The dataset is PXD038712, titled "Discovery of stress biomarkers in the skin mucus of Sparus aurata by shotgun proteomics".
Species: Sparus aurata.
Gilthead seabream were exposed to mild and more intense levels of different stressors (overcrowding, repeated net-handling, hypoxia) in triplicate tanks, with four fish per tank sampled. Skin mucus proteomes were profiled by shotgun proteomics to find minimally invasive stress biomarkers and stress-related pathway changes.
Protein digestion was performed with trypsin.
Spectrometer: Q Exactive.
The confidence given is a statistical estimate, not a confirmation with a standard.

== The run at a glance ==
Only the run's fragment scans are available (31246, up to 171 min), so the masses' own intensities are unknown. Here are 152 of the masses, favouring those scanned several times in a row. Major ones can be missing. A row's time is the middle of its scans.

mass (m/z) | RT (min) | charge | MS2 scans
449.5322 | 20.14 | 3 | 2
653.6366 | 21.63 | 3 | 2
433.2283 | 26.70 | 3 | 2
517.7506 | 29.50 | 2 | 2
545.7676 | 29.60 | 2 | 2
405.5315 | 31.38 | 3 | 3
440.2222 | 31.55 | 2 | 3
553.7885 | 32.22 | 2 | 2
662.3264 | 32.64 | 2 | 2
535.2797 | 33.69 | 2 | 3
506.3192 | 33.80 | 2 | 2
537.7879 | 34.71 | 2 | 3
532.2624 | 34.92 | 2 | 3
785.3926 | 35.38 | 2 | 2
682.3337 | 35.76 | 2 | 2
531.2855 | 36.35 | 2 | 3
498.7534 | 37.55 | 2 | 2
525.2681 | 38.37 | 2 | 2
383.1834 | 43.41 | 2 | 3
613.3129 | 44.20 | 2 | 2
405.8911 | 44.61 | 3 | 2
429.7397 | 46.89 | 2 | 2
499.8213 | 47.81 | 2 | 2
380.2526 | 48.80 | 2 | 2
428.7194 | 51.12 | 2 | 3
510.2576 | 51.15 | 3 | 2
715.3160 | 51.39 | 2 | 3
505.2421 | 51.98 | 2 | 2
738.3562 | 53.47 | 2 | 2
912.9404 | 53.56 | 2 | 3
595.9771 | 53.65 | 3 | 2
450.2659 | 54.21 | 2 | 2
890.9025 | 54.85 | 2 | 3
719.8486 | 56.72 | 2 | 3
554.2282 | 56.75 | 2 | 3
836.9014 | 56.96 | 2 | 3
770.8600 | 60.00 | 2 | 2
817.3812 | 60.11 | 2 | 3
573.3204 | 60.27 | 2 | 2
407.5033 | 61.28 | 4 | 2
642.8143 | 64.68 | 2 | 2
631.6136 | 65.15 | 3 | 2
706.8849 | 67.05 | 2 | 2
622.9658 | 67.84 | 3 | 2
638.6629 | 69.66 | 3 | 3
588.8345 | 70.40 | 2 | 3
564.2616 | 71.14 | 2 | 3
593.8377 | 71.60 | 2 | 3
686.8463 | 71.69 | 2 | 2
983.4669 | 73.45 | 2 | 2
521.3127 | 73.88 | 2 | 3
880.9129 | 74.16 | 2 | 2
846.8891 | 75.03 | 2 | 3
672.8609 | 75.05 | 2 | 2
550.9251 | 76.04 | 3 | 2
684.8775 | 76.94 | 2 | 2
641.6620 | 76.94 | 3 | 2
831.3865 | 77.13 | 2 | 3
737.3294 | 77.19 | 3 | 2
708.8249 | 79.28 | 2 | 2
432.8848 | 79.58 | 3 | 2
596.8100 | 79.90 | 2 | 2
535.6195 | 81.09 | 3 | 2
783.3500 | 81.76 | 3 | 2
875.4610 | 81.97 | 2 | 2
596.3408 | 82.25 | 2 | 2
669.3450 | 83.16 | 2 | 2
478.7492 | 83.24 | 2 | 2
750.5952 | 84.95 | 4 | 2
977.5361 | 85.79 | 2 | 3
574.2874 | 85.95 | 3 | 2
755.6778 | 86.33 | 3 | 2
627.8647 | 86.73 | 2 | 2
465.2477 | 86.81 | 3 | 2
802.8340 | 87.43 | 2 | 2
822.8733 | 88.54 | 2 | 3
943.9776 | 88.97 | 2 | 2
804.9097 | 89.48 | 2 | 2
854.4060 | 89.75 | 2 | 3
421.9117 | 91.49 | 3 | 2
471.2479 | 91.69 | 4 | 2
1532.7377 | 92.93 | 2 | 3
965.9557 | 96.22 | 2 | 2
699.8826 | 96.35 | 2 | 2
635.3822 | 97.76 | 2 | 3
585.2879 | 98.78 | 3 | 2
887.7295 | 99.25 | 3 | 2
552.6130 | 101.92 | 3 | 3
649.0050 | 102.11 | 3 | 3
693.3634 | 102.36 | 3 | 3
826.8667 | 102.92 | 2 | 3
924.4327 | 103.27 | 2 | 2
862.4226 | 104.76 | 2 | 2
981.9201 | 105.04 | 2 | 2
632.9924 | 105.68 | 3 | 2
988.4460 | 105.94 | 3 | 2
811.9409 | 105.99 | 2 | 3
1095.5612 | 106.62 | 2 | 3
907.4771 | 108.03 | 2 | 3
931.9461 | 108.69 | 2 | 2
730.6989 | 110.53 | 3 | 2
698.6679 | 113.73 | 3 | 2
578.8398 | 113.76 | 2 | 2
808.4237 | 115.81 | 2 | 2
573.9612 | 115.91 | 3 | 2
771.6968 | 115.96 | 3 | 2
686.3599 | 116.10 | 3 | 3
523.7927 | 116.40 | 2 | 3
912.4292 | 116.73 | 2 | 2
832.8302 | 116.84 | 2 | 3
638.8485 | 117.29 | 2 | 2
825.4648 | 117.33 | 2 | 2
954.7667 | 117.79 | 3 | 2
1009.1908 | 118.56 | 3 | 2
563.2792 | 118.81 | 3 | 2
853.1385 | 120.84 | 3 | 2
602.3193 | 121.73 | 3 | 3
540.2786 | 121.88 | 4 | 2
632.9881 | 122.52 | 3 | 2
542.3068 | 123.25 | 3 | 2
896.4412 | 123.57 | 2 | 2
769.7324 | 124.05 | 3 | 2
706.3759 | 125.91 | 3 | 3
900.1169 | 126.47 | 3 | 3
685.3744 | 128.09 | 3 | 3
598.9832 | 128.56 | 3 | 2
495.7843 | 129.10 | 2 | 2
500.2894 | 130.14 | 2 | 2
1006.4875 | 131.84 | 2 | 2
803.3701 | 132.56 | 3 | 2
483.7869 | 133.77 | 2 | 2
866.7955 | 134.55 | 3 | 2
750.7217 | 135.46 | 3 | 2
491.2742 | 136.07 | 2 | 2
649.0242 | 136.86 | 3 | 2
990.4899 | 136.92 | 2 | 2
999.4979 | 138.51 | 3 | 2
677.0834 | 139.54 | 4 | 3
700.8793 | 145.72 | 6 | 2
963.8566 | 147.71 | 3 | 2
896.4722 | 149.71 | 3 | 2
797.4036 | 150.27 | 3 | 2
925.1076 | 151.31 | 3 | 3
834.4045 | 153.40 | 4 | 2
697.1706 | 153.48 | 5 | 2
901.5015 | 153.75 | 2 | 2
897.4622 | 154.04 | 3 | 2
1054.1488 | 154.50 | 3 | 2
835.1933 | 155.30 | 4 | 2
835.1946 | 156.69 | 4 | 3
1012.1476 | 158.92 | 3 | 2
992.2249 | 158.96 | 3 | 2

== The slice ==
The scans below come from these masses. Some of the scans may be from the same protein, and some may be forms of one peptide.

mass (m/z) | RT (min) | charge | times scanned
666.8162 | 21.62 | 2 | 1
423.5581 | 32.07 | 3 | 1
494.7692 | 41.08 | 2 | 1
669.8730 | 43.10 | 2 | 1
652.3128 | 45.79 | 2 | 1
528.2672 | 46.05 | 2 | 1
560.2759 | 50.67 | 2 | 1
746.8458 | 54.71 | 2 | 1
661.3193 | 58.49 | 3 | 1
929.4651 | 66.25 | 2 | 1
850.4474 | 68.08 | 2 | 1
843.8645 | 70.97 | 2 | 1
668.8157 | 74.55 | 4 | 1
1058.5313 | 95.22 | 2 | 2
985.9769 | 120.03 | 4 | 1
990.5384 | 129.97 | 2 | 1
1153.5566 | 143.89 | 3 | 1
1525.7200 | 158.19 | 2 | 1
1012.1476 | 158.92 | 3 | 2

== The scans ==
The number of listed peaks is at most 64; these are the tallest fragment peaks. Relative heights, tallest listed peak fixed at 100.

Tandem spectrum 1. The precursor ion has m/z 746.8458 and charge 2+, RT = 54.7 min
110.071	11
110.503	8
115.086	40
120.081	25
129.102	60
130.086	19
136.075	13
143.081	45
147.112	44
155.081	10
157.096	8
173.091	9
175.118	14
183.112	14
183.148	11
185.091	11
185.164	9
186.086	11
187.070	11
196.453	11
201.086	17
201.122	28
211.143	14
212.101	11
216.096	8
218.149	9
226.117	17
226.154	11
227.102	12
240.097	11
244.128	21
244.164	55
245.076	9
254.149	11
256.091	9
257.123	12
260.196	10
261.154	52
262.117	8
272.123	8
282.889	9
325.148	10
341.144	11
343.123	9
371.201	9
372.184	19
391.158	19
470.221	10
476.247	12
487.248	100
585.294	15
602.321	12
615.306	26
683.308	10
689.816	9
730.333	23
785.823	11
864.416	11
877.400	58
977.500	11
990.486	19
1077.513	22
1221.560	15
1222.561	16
Rank 1: AAEGSSIFDGAPENK
Chance of being right: 0.99
Also possible: none in contention
From: Target of EGR1 protein 1 (TOE1, A0A671X0J4)
Annotated peaks:
a2 115.086
Imm-F 120.081
y1-H2O 129.102
y1-NH3 130.086
b2 143.081
y1 147.112
internal AE-CO 173.091
internal SI-H2O 183.112
internal EG 187.070
internal AE 201.086
internal SI 201.122
internal GAP 226.117
internal PE 227.102
a3 244.128
y2 261.154
b3 272.123
internal PEN 341.144
y3-H2O 372.184
internal FDGA 391.158
y4-NH3 470.221
y4 487.248
y6 615.306
y7 730.333
y8 877.400
y9 990.486
y10 1077.513
y12 1221.560
y12 isotope 1222.561

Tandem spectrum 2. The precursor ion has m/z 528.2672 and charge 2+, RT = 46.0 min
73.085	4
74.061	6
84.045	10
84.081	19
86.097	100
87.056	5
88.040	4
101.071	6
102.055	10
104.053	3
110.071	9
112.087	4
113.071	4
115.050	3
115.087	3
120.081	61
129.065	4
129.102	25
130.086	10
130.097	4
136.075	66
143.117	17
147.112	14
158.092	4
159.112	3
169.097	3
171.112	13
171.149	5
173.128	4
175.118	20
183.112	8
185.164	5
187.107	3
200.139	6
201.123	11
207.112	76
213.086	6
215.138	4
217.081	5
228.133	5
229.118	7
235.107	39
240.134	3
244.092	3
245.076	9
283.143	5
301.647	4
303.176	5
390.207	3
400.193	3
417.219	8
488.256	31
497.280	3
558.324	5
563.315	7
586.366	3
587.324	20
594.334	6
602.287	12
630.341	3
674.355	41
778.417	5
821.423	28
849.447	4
Rank 1: AYFSVANQR
Chance of being right: 0.99
Also possible: none in contention
From: Chloride intracellular channel protein (clic2, A0A671WJF2)
Annotated peaks:
Imm-Q-NH3 84.045
Imm-N 87.056
Imm-Q 101.071
Imm-R-NH3 112.087
Imm-F 120.081
Imm-Y 136.075
internal VA-CO 143.117
y1-NH3 158.092
internal SV-CO 159.112
internal SV-H2O 169.097
internal VA 171.112
y1 175.118
internal SV 187.107
a2 207.112
b2 235.107
y2 303.176
y3-NH3 400.193
y3 417.219
y4 488.256
y5 587.324
y6 674.355
y7 821.423

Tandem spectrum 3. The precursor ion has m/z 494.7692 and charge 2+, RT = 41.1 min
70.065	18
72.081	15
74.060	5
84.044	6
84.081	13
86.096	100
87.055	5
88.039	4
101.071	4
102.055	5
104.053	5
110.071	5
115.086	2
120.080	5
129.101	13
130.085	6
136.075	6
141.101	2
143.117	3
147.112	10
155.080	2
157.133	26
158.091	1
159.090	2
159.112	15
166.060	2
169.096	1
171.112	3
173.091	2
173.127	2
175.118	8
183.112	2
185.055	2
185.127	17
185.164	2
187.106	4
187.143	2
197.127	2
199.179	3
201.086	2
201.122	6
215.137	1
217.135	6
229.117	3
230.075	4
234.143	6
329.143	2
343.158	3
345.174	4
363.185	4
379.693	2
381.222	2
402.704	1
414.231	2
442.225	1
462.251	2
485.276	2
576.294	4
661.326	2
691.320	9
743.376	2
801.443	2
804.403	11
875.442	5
Rank 1: LALDNVESK
Chance of being right: 0.99
Also possible: none in contention
From: Rapunzel 4 (rpz4, A0A671W923)
Annotated peaks:
Imm-V 72.081
Imm-E-H2O 84.044
Imm-K-NH3 84.081
Imm-L/I 86.096
Imm-N 87.055
Imm-D 88.039
Imm-E 102.055
y1-H2O 129.101
y1-NH3 130.085
y1 147.112
a2 157.133
b2 185.127
internal LD-CO 201.122
internal LD 229.117
internal DN 230.075
y2 234.143
internal DNV 329.143
internal LDN 343.158
y3-H2O 345.174
y3 363.185
y7++ 402.704
internal LDNV 442.225
y4 462.251
y5 576.294
y6 691.320
y7 804.403
y8 875.442

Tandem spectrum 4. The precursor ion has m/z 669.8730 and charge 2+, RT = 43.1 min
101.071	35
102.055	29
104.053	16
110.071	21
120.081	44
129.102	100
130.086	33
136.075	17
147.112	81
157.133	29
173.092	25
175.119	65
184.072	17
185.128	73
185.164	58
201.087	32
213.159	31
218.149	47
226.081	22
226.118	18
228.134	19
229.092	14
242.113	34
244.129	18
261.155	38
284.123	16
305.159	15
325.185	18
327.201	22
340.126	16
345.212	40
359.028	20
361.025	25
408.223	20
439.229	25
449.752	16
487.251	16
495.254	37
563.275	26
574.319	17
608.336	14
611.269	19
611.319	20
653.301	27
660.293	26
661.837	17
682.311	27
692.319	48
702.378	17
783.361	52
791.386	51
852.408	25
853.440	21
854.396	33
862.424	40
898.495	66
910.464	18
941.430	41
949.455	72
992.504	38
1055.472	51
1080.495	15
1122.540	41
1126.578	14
Rank 1: VLNNPVQVQEAK
Chance of being right: 0.99
Also possible: none in contention
From: non-specific serine/threonine protein kinase (VRK2, A0A671W430)
Annotated peaks:
Imm-Q 101.071
Imm-E 102.055
y1-H2O 129.102
y1-NH3 130.086
y1 147.112
a2 185.164
b2 213.159
y2 218.149
b3 327.201
y8++ 449.752
y5 574.319
y6 702.378
y8 898.495
y10 1126.578
Likely also present: QNNEDELSFNK, charge 2, m/z 669.30; its peaks: y2 261.155, y3 408.223, y4 495.254, y5 608.336, y7 852.408

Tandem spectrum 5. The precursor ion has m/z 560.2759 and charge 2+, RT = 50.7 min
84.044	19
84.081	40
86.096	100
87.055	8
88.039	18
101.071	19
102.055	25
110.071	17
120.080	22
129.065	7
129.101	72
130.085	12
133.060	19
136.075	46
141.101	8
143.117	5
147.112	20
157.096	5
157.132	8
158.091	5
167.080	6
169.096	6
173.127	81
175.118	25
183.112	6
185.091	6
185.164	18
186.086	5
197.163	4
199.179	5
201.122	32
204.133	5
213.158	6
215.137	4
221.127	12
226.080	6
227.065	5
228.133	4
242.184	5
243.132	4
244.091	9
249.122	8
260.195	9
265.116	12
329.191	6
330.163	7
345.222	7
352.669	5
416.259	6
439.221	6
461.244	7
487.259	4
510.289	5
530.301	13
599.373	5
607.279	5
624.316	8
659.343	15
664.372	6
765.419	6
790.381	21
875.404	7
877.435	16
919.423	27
Rank 1: SLEMENAGLR
Chance of being right: 0.99
Also possible: none in contention
From: Lamin A (LMNA, A0A671W445)
Annotated peaks:
Imm-E-H2O 84.044
Imm-L/I 86.096
Imm-N 87.055
Imm-E 102.055
y1-NH3 158.091
a2 173.127
y1 175.118
b2-H2O 183.112
b2 201.122
b3 330.163
y3 345.222
y4 416.259
y5 530.301
y6 659.343
y7 790.381
y8 919.423

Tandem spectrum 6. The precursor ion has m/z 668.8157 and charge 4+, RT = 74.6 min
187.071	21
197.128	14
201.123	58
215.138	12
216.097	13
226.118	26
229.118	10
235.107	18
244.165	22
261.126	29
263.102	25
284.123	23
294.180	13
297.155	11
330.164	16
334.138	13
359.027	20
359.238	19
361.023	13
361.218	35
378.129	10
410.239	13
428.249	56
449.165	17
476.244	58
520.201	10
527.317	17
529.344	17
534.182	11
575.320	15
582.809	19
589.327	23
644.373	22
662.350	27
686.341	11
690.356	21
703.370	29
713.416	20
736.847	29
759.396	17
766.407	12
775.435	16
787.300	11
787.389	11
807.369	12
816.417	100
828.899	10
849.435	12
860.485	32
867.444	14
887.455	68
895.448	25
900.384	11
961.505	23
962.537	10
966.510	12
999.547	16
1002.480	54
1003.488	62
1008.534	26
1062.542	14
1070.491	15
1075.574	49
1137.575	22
Rank 1: TEMHSSNLGLKPATEEDENLDSVR
Chance of being right: 0.90
Also possible: none in contention
From: Family with sequence similarity 83 member Hb (fam83hb, A0A671UF93)
Annotated peaks:
a3 334.138
y3 361.218
y4 476.244
y5 589.327
y6-NH3 686.341
y6 703.370
b7 787.300
b8 900.384
b10 1070.491
Likely also present: SLELENQTLYK, charge 2, m/z 669.35; its peaks: b2 201.123, b3 330.164, y6 766.407, y7 895.448, y8 1008.534, y9 1137.575

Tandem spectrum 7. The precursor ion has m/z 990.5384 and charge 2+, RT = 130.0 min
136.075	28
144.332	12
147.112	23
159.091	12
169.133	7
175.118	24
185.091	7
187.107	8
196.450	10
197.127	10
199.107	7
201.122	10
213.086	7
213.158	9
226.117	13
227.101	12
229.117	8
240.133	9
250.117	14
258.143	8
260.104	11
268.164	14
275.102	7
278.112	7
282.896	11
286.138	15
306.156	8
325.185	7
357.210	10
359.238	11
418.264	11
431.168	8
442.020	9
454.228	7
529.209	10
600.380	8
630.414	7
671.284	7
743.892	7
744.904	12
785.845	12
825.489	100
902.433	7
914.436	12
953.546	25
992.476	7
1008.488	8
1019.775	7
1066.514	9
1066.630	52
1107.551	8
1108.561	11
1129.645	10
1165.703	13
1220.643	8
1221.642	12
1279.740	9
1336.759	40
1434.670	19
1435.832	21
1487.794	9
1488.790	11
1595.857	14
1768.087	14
Rank 1: LGDVC[+57.0215]VGNVLQPGAGALLAR
Chance of being right: 0.99
Also possible: none in contention
From: Acetyl-CoA acyltransferase 1 (ACAA1, A0A671VMM4)
Annotated peaks:
y1 175.118
internal VL 213.158
internal QP 226.117
a3 258.143
internal VC[+57.0215] 260.104
b3 286.138
y3 359.238
internal C[+57.0215]VGN 431.168
y6 600.380
y9 825.489
b9 914.436
y10 953.546
y11 1066.630
y12 1165.703
y13 1279.740
y14 1336.759
y15 1435.832
y16 1595.857

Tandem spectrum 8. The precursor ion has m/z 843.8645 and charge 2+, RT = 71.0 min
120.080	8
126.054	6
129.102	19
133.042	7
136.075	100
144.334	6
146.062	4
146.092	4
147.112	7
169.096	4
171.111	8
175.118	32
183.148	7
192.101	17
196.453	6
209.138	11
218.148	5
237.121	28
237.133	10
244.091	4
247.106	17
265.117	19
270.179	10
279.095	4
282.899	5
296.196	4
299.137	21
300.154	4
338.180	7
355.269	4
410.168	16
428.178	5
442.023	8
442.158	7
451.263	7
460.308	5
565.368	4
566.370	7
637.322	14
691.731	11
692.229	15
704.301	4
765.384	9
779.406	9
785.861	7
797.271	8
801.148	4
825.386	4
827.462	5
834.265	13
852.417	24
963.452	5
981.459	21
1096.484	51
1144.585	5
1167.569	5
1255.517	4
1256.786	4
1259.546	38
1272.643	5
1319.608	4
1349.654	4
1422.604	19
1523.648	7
Rank 1: YTYYDESQGEIYR
Chance of being right: 0.99
Also possible: none in contention
From: Protein MEMO1 (MEMO1, A0A671TYP4)
Annotated peaks:
Imm-Y 136.075
y1 175.118
a2 237.121
b2-H2O 247.106
b2 265.117
internal YD 279.095
internal GEI 300.154
y2 338.180
b3-H2O 410.168
b3 428.178
internal YYD 442.158
y3 451.263
y5 637.322
y6 765.384
y7 852.417
y8-H2O 963.452
y8 981.459
y9 1096.484
y10 1259.546
y11 1422.604
y12 1523.648

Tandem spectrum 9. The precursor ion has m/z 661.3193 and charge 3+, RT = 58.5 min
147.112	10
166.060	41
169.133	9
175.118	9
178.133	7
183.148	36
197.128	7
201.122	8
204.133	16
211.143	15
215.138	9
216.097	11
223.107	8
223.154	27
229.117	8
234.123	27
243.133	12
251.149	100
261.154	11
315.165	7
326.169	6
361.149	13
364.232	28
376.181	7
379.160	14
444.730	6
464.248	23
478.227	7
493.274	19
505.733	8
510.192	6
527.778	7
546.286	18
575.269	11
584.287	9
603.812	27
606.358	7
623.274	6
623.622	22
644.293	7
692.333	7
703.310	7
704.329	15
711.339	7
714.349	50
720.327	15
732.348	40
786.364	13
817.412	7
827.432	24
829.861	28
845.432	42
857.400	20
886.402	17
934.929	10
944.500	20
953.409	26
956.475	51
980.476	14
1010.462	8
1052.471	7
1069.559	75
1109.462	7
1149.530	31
Rank 1: LPIDEQHPVGGC[+57.0215]TNPYGK
Chance of being right: 0.99
Also possible: none in contention
From: UDP-glucose 4-epimerase (GALE, A0A671YU19)
Annotated peaks:
y1 147.112
a2 183.148
y2 204.133
b2 211.143
y4 464.248
y11++ 575.269
y17+++ 623.622
y15++ 829.861
y16++ 886.402
y17++ 934.929
y9 953.409
y10 1052.471
y11 1149.530

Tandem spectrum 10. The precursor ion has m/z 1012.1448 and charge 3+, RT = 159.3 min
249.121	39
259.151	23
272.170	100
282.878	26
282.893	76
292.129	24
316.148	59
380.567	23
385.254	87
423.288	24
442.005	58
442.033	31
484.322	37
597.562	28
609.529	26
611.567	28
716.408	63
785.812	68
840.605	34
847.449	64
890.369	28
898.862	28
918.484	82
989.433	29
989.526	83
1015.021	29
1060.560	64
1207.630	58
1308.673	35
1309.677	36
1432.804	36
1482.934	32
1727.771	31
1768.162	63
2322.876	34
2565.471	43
Rank 1: SLDMDGNGVVSFEEFVTFAAAMTMVLPR
Chance of being right: 0.90
Also possible: none in contention
From: EF-hand domain-containing protein (A0A671W847)
Annotated peaks:
internal TF 249.121
y2 272.170
b3 316.148
y3 385.254
y4 484.322
y6 716.408
y7 847.449
y8 918.484
y9 989.526
y10 1060.560
y11 1207.630
y12 1308.673
y12 isotope 1309.677

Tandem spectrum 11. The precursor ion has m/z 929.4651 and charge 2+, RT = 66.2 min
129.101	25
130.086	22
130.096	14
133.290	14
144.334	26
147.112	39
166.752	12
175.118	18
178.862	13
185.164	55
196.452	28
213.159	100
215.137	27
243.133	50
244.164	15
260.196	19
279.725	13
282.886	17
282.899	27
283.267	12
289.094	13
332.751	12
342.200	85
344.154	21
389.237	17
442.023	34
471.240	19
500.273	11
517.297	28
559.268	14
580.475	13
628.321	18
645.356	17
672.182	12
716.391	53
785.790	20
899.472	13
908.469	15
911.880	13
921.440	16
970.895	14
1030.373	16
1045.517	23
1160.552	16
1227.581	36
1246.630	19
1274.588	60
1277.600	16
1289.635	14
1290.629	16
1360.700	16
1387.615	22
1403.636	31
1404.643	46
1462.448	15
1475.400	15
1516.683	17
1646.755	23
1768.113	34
Rank 1: VLELENDNSQAQQELK
Chance of being right: 0.99
Also possible: none in contention
From: DnaJ homolog subfamily C member 7 (DNAJC7, A0A671XVM8)
Annotated peaks:
y1-H2O 129.101
y1-NH3 130.086
y1 147.112
a2 185.164
b2 213.159
internal LE-CO 215.137
internal LE 243.133
y2 260.196
b3 342.200
y3 389.237
y4-NH3 500.273
y4 517.297
y5-NH3 628.321
y5 645.356
y6 716.391
y9 1045.517
y10 1160.552
y11 1274.588
y12 1403.636
y12 isotope 1404.643

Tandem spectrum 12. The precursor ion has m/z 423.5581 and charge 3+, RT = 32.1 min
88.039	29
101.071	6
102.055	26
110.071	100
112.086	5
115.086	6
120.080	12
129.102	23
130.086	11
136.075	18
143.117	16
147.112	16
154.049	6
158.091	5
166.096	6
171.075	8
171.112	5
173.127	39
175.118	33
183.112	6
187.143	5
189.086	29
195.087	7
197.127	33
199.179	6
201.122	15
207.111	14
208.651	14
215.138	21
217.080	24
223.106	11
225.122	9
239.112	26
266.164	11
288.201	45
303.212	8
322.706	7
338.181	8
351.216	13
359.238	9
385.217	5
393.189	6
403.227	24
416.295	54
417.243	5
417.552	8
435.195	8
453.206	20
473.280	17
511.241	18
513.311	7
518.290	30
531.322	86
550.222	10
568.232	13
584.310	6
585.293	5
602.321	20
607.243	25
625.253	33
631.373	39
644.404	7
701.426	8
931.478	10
Rank 1: HTVDDGLDLRK
Chance of being right: 0.99
Also possible: none in contention
From: Cullin-associated and neddylation-dissociated 1 (CAND1, A0A671W972)
Annotated peaks:
Imm-D 88.039
Imm-H 110.071
Imm-R-NH3 112.086
y1-H2O 129.102
y1-NH3 130.086
internal GL-CO 143.117
y1 147.112
internal GL 171.112
internal TV-CO 173.127
internal TV-H2O 183.112
internal TV 201.122
y3++ 208.651
b2 239.112
y4++ 266.164
y2 303.212
y5++ 322.706
b3 338.181
y6++ 351.216
internal DLR 385.217
y3 416.295
parent-H2O+++ 417.552
b4-H2O 435.195
b4 453.206
y4-H2O 513.311
y4 531.322
b5-H2O 550.222
b5 568.232
b6-H2O 607.243
b6 625.253
y5 644.404
y6 701.426
y8 931.478

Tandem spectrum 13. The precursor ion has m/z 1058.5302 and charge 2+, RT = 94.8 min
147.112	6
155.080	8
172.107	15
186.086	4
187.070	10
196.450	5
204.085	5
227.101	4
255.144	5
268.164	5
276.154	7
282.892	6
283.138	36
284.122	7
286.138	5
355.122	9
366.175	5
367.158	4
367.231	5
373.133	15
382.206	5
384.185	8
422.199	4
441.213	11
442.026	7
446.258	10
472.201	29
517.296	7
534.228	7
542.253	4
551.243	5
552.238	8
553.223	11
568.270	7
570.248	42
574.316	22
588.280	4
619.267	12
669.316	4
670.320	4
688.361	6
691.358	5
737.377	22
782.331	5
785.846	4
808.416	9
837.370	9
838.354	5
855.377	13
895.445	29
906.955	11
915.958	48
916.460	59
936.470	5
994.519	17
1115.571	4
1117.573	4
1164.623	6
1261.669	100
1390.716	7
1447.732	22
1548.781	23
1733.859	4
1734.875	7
Rank 1: GEDGLGISIIGMGVGADQGLEK
Chance of being right: 0.55
Also possible: none in contention
From: Neurabin-1 (LOC115572398, A0A671Z219), if the peptide is right
Annotated peaks:
y1 147.112
b2 187.070
y2 276.154
y4 446.258
b5 472.201
y5 574.316
y9 916.460
b11-H2O 994.519

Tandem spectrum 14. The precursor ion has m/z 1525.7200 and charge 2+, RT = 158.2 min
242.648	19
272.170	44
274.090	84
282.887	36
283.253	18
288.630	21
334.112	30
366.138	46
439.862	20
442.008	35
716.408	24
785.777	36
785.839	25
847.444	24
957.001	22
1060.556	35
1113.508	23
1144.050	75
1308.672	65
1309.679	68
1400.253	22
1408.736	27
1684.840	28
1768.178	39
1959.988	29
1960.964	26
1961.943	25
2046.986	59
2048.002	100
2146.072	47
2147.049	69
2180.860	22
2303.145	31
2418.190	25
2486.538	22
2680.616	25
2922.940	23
Against scan 10, the neutral mass is about 16.01 Da heavier. Recurring here: scan 10's y2, y6, y7, y10 and y12.
Rank 1: SLDM[+15.9949]DGNGVVSFEEFVTFAAAMTMVLPR
Chance of being right: 0.90
Also possible: none in contention
From: EF-hand domain-containing protein (A0A671W847)
Annotated peaks:
y2 272.170
y6 716.408
y7 847.444
y10 1060.556
y12 1308.672
y12 isotope 1309.679
y18 2046.986
y18 isotope 2048.002
y19 2146.072

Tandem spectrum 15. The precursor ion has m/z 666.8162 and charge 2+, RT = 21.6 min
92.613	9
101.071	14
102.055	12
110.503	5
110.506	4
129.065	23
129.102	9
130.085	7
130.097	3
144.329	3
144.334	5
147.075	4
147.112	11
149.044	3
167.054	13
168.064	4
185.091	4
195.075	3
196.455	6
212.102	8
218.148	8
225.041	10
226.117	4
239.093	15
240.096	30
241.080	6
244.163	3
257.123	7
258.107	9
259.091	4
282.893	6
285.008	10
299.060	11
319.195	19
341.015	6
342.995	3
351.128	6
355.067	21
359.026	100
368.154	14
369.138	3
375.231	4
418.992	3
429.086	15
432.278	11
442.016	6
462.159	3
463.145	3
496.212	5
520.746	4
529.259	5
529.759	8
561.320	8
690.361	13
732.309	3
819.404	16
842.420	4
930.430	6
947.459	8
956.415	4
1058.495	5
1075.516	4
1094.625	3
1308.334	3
Rank 1: EQQQEEEITAK
Chance of being right: 0.99
Also possible: none in contention
From: Family with sequence similarity 83 member Hb (fam83hb, A0A671UF93)
Annotated peaks:
Imm-Q 101.071
a1 102.055
y1-H2O 129.102
y1-NH3 130.085
y1 147.112
y2 218.148
b2-H2O 240.096
b2-NH3 241.080
b2 258.107
y3 319.195
b3-H2O 368.154
b3-NH3 369.138
y4 432.278
b4-H2O 496.212
y9-H2O++ 529.259
y5 561.320
y6 690.361
y7 819.404
y8-NH3 930.430
y8 947.459
y9-NH3 1058.495
y9 1075.516

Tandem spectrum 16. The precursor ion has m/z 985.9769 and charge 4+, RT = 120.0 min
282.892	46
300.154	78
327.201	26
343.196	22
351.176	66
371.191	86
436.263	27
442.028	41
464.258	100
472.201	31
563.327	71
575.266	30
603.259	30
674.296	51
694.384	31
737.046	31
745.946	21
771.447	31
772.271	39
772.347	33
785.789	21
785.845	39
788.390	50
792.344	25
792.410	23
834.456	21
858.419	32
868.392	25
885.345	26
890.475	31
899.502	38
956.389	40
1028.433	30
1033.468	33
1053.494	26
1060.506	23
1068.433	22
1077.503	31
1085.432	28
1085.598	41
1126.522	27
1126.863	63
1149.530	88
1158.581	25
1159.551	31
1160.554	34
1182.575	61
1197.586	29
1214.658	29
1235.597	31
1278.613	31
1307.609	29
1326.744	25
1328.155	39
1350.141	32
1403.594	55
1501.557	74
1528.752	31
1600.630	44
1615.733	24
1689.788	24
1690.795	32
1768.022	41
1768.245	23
Rank 1: VHNLVFSSSATVYGDPQ[+0.9840]RLPIDEQHPVGGC[+57.0215]TNPYGK
Chance of being right: 0.70
Also possible: VHNLVFSSSATVYGDPQRLPIDEQ[+0.9840]HPVGGC[+57.0215]TNPYGK, 0.10
From: UDP-glucose 4-epimerase (GALE, A0A671YU19), if the peptide is right
Annotated peaks for the leading candidate:
internal NLV 327.201
b3 351.176
a4 436.263
b4 464.258
b5 563.327
y11++ 575.266
y14++ 772.347
y19-H2O++ 1060.506
y31+++ 1126.863
y11 1149.530
y21++ 1182.575
y33+++ 1197.586
y34+++ 1235.597
b24++ 1328.155
y24++ 1350.141
y31++ 1689.788

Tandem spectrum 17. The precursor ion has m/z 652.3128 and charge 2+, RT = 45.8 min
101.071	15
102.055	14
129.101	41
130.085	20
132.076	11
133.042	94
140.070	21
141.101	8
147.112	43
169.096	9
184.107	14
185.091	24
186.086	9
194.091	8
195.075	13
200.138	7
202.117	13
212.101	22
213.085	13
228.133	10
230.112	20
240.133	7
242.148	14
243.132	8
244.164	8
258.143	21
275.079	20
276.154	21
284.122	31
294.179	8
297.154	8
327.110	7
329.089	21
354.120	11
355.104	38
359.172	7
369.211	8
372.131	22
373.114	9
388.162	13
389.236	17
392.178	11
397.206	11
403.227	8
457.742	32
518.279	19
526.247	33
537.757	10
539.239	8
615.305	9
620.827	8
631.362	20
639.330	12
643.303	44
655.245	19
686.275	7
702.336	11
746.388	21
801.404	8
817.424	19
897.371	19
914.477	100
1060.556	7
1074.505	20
Rank 1: QTC[+57.0215]PADIEIEK
Chance of being right: 0.99
Also possible: none in contention
From: Chloride intracellular channel protein (clic2, A0A671WJF2)
Annotated peaks:
a1 101.071
Imm-E 102.055
y1-H2O 129.101
y1-NH3 130.085
Imm-C(cam) 133.042
internal PA-CO 141.101
y1 147.112
internal PA 169.096
a2 202.117
b2-H2O 212.101
b2-NH3 213.085
b2 230.112
internal IE 243.132
y2-H2O 258.143
y2 276.154
internal PAD 284.122
b3-H2O 372.131
b3-NH3 373.114
y3 389.236
internal PADI 397.206
y8++ 457.742
y4 518.279
internal PADIE 526.247
y9++ 537.757
y5 631.362
internal PADIEI 639.330
parent-H2O++ 643.303
b6-H2O 655.245
y6 746.388
y7 817.424
b8-H2O 897.371
y8 914.477
y9 1074.505

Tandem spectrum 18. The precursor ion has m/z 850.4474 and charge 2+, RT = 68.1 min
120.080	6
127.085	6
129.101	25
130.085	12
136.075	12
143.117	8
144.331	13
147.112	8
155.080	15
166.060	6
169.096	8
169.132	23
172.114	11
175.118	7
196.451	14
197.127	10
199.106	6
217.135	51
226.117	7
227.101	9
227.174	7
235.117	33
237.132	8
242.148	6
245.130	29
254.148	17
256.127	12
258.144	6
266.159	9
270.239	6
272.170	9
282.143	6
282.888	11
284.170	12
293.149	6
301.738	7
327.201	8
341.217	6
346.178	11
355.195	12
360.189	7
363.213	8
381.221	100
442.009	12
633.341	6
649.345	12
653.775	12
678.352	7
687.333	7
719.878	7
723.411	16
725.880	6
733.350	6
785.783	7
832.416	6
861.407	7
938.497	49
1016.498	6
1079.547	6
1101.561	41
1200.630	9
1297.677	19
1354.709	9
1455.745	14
Rank 1: MLTGPVYSQSAALPHK
Chance of being right: 0.99
Also possible: none in contention
From: Cullin-associated and neddylation-dissociated 1 (CAND1, A0A671W972)
Annotated peaks:
internal GP-CO 127.085
y1-H2O 129.101
y1-NH3 130.085
Imm-Y 136.075
y1 147.112
internal GP 155.080
internal PV-CO 169.132
internal PV 197.127
a2 217.135
internal PH 235.117
b2 245.130
internal GPV 254.148
internal TGP 256.127
y2-H2O 266.159
y2 284.170
b3 346.178
internal TGPV 355.195
internal PVY 360.189
y3-H2O 363.213
y3 381.221
y12++ 649.345
y7 723.411
y9 938.497
y10 1101.561
y11 1200.630
y12 1297.677
y13 1354.709
y14 1455.745

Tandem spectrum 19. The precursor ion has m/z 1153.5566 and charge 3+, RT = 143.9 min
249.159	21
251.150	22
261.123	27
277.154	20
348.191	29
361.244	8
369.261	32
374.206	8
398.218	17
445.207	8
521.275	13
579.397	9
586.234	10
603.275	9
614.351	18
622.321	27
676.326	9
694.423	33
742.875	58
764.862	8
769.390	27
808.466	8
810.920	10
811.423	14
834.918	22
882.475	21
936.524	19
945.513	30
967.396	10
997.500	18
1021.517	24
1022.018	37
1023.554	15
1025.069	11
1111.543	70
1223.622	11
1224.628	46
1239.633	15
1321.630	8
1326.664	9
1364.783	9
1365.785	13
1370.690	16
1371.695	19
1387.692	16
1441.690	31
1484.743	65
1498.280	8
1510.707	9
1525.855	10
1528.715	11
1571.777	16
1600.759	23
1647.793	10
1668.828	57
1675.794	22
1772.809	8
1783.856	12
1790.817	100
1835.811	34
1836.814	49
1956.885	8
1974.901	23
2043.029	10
Rank 1: VIRPLDNQSESSDSFDPSPYINDLFTC[+57.0215]TIK
Chance of being right: 0.99
Also possible: none in contention
From: Cullin-associated and neddylation-dissociated 1 (CAND1, A0A671W972)
Annotated peaks:
internal YI-CO 249.159
internal PY 261.123
internal YI 277.154
y3 361.244
b3 369.261
internal PYI 374.206
internal PSPY 445.207
y4 521.275
b5 579.397
internal PYIND 603.275
y5 622.321
b6 694.423
y12++ 742.875
b14++ 764.862
y6 769.390
b7 808.466
y14++ 834.918
y7 882.475
b8 936.524
y8 997.500
b9 1023.554
y9 1111.543
y10 1224.628
b11 1239.633
b12 1326.664
y11 1387.692
b13 1441.690
y12 1484.743
b14-H2O 1510.707
b14 1528.715
y13 1571.777
a15 1647.793
y14 1668.828
b15 1675.794
b16-H2O 1772.809
y15 1783.856
b16 1790.817
b18-H2O 1956.885
b18 1974.901

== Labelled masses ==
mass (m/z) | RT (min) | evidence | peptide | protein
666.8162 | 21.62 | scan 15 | EQQQEEEITAK | fam83hb
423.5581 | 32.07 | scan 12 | HTVDDGLDLRK | CAND1
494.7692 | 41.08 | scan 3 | LALDNVESK | rpz4
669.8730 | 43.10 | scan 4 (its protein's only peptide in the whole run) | VLNNPVQVQEAK | VRK2 (rests on one peptide)
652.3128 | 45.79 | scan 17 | QTC[+57.0215]PADIEIEK | clic2
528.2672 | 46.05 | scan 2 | AYFSVANQR | clic2
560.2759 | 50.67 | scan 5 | SLEMENAGLR | LMNA
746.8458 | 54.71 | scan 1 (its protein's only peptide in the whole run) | AAEGSSIFDGAPENK | TOE1 (rests on one peptide)
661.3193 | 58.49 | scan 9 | LPIDEQHPVGGC[+57.0215]TNPYGK | GALE
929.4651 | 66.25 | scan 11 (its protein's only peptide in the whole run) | VLELENDNSQAQQELK | DNAJC7 (rests on one peptide)
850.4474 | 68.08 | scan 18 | MLTGPVYSQSAALPHK | CAND1
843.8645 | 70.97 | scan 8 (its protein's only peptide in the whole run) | YTYYDESQGEIYR | MEMO1 (rests on one peptide)
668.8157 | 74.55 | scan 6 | TEMHSSNLGLKPATEEDENLDSVR | fam83hb
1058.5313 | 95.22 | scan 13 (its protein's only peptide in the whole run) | GEDGLGISIIGMGVGADQGLEK (uncertain) | Neurabin-1 (A0A671Z219), if the peptide is right (rests on one peptide)
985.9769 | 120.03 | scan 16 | VHNLVFSSSATVYGDPQ[+0.9840]RLPIDEQHPVGGC[+57.0215]TNPYGK (uncertain) | GALE, if the peptide is right
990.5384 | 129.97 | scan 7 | LGDVC[+57.0215]VGNVLQPGAGALLAR | ACAA1
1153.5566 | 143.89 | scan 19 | VIRPLDNQSESSDSFDPSPYINDLFTC[+57.0215]TIK | CAND1
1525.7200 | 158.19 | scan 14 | SLDM[+15.9949]DGNGVVSFEEFVTFAAAMTMVLPR | EF-hand domain-containing protein (A0A671W847)
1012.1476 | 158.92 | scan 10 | SLDMDGNGVVSFEEFVTFAAAMTMVLPR | EF-hand domain-containing protein (A0A671W847)

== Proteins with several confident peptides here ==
- Scans 2 and 17: 2 peptides of Chloride intracellular channel protein (clic2, A0A671WJF2). These scans cover residues 267-286 of its 287 residues.
- Scans 6 and 15: 2 peptides of Family with sequence similarity 83 member Hb (fam83hb, A0A671UF93). These scans cover residues 720-743 and 789-799 of its 1202 residues.
- Scans 12, 18 and 19: 3 peptides of Cullin-associated and neddylation-dissociated 1 (CAND1, A0A671W972). These scans cover residues 561-590, 795-810 and 1089-1099 of its 1246 residues.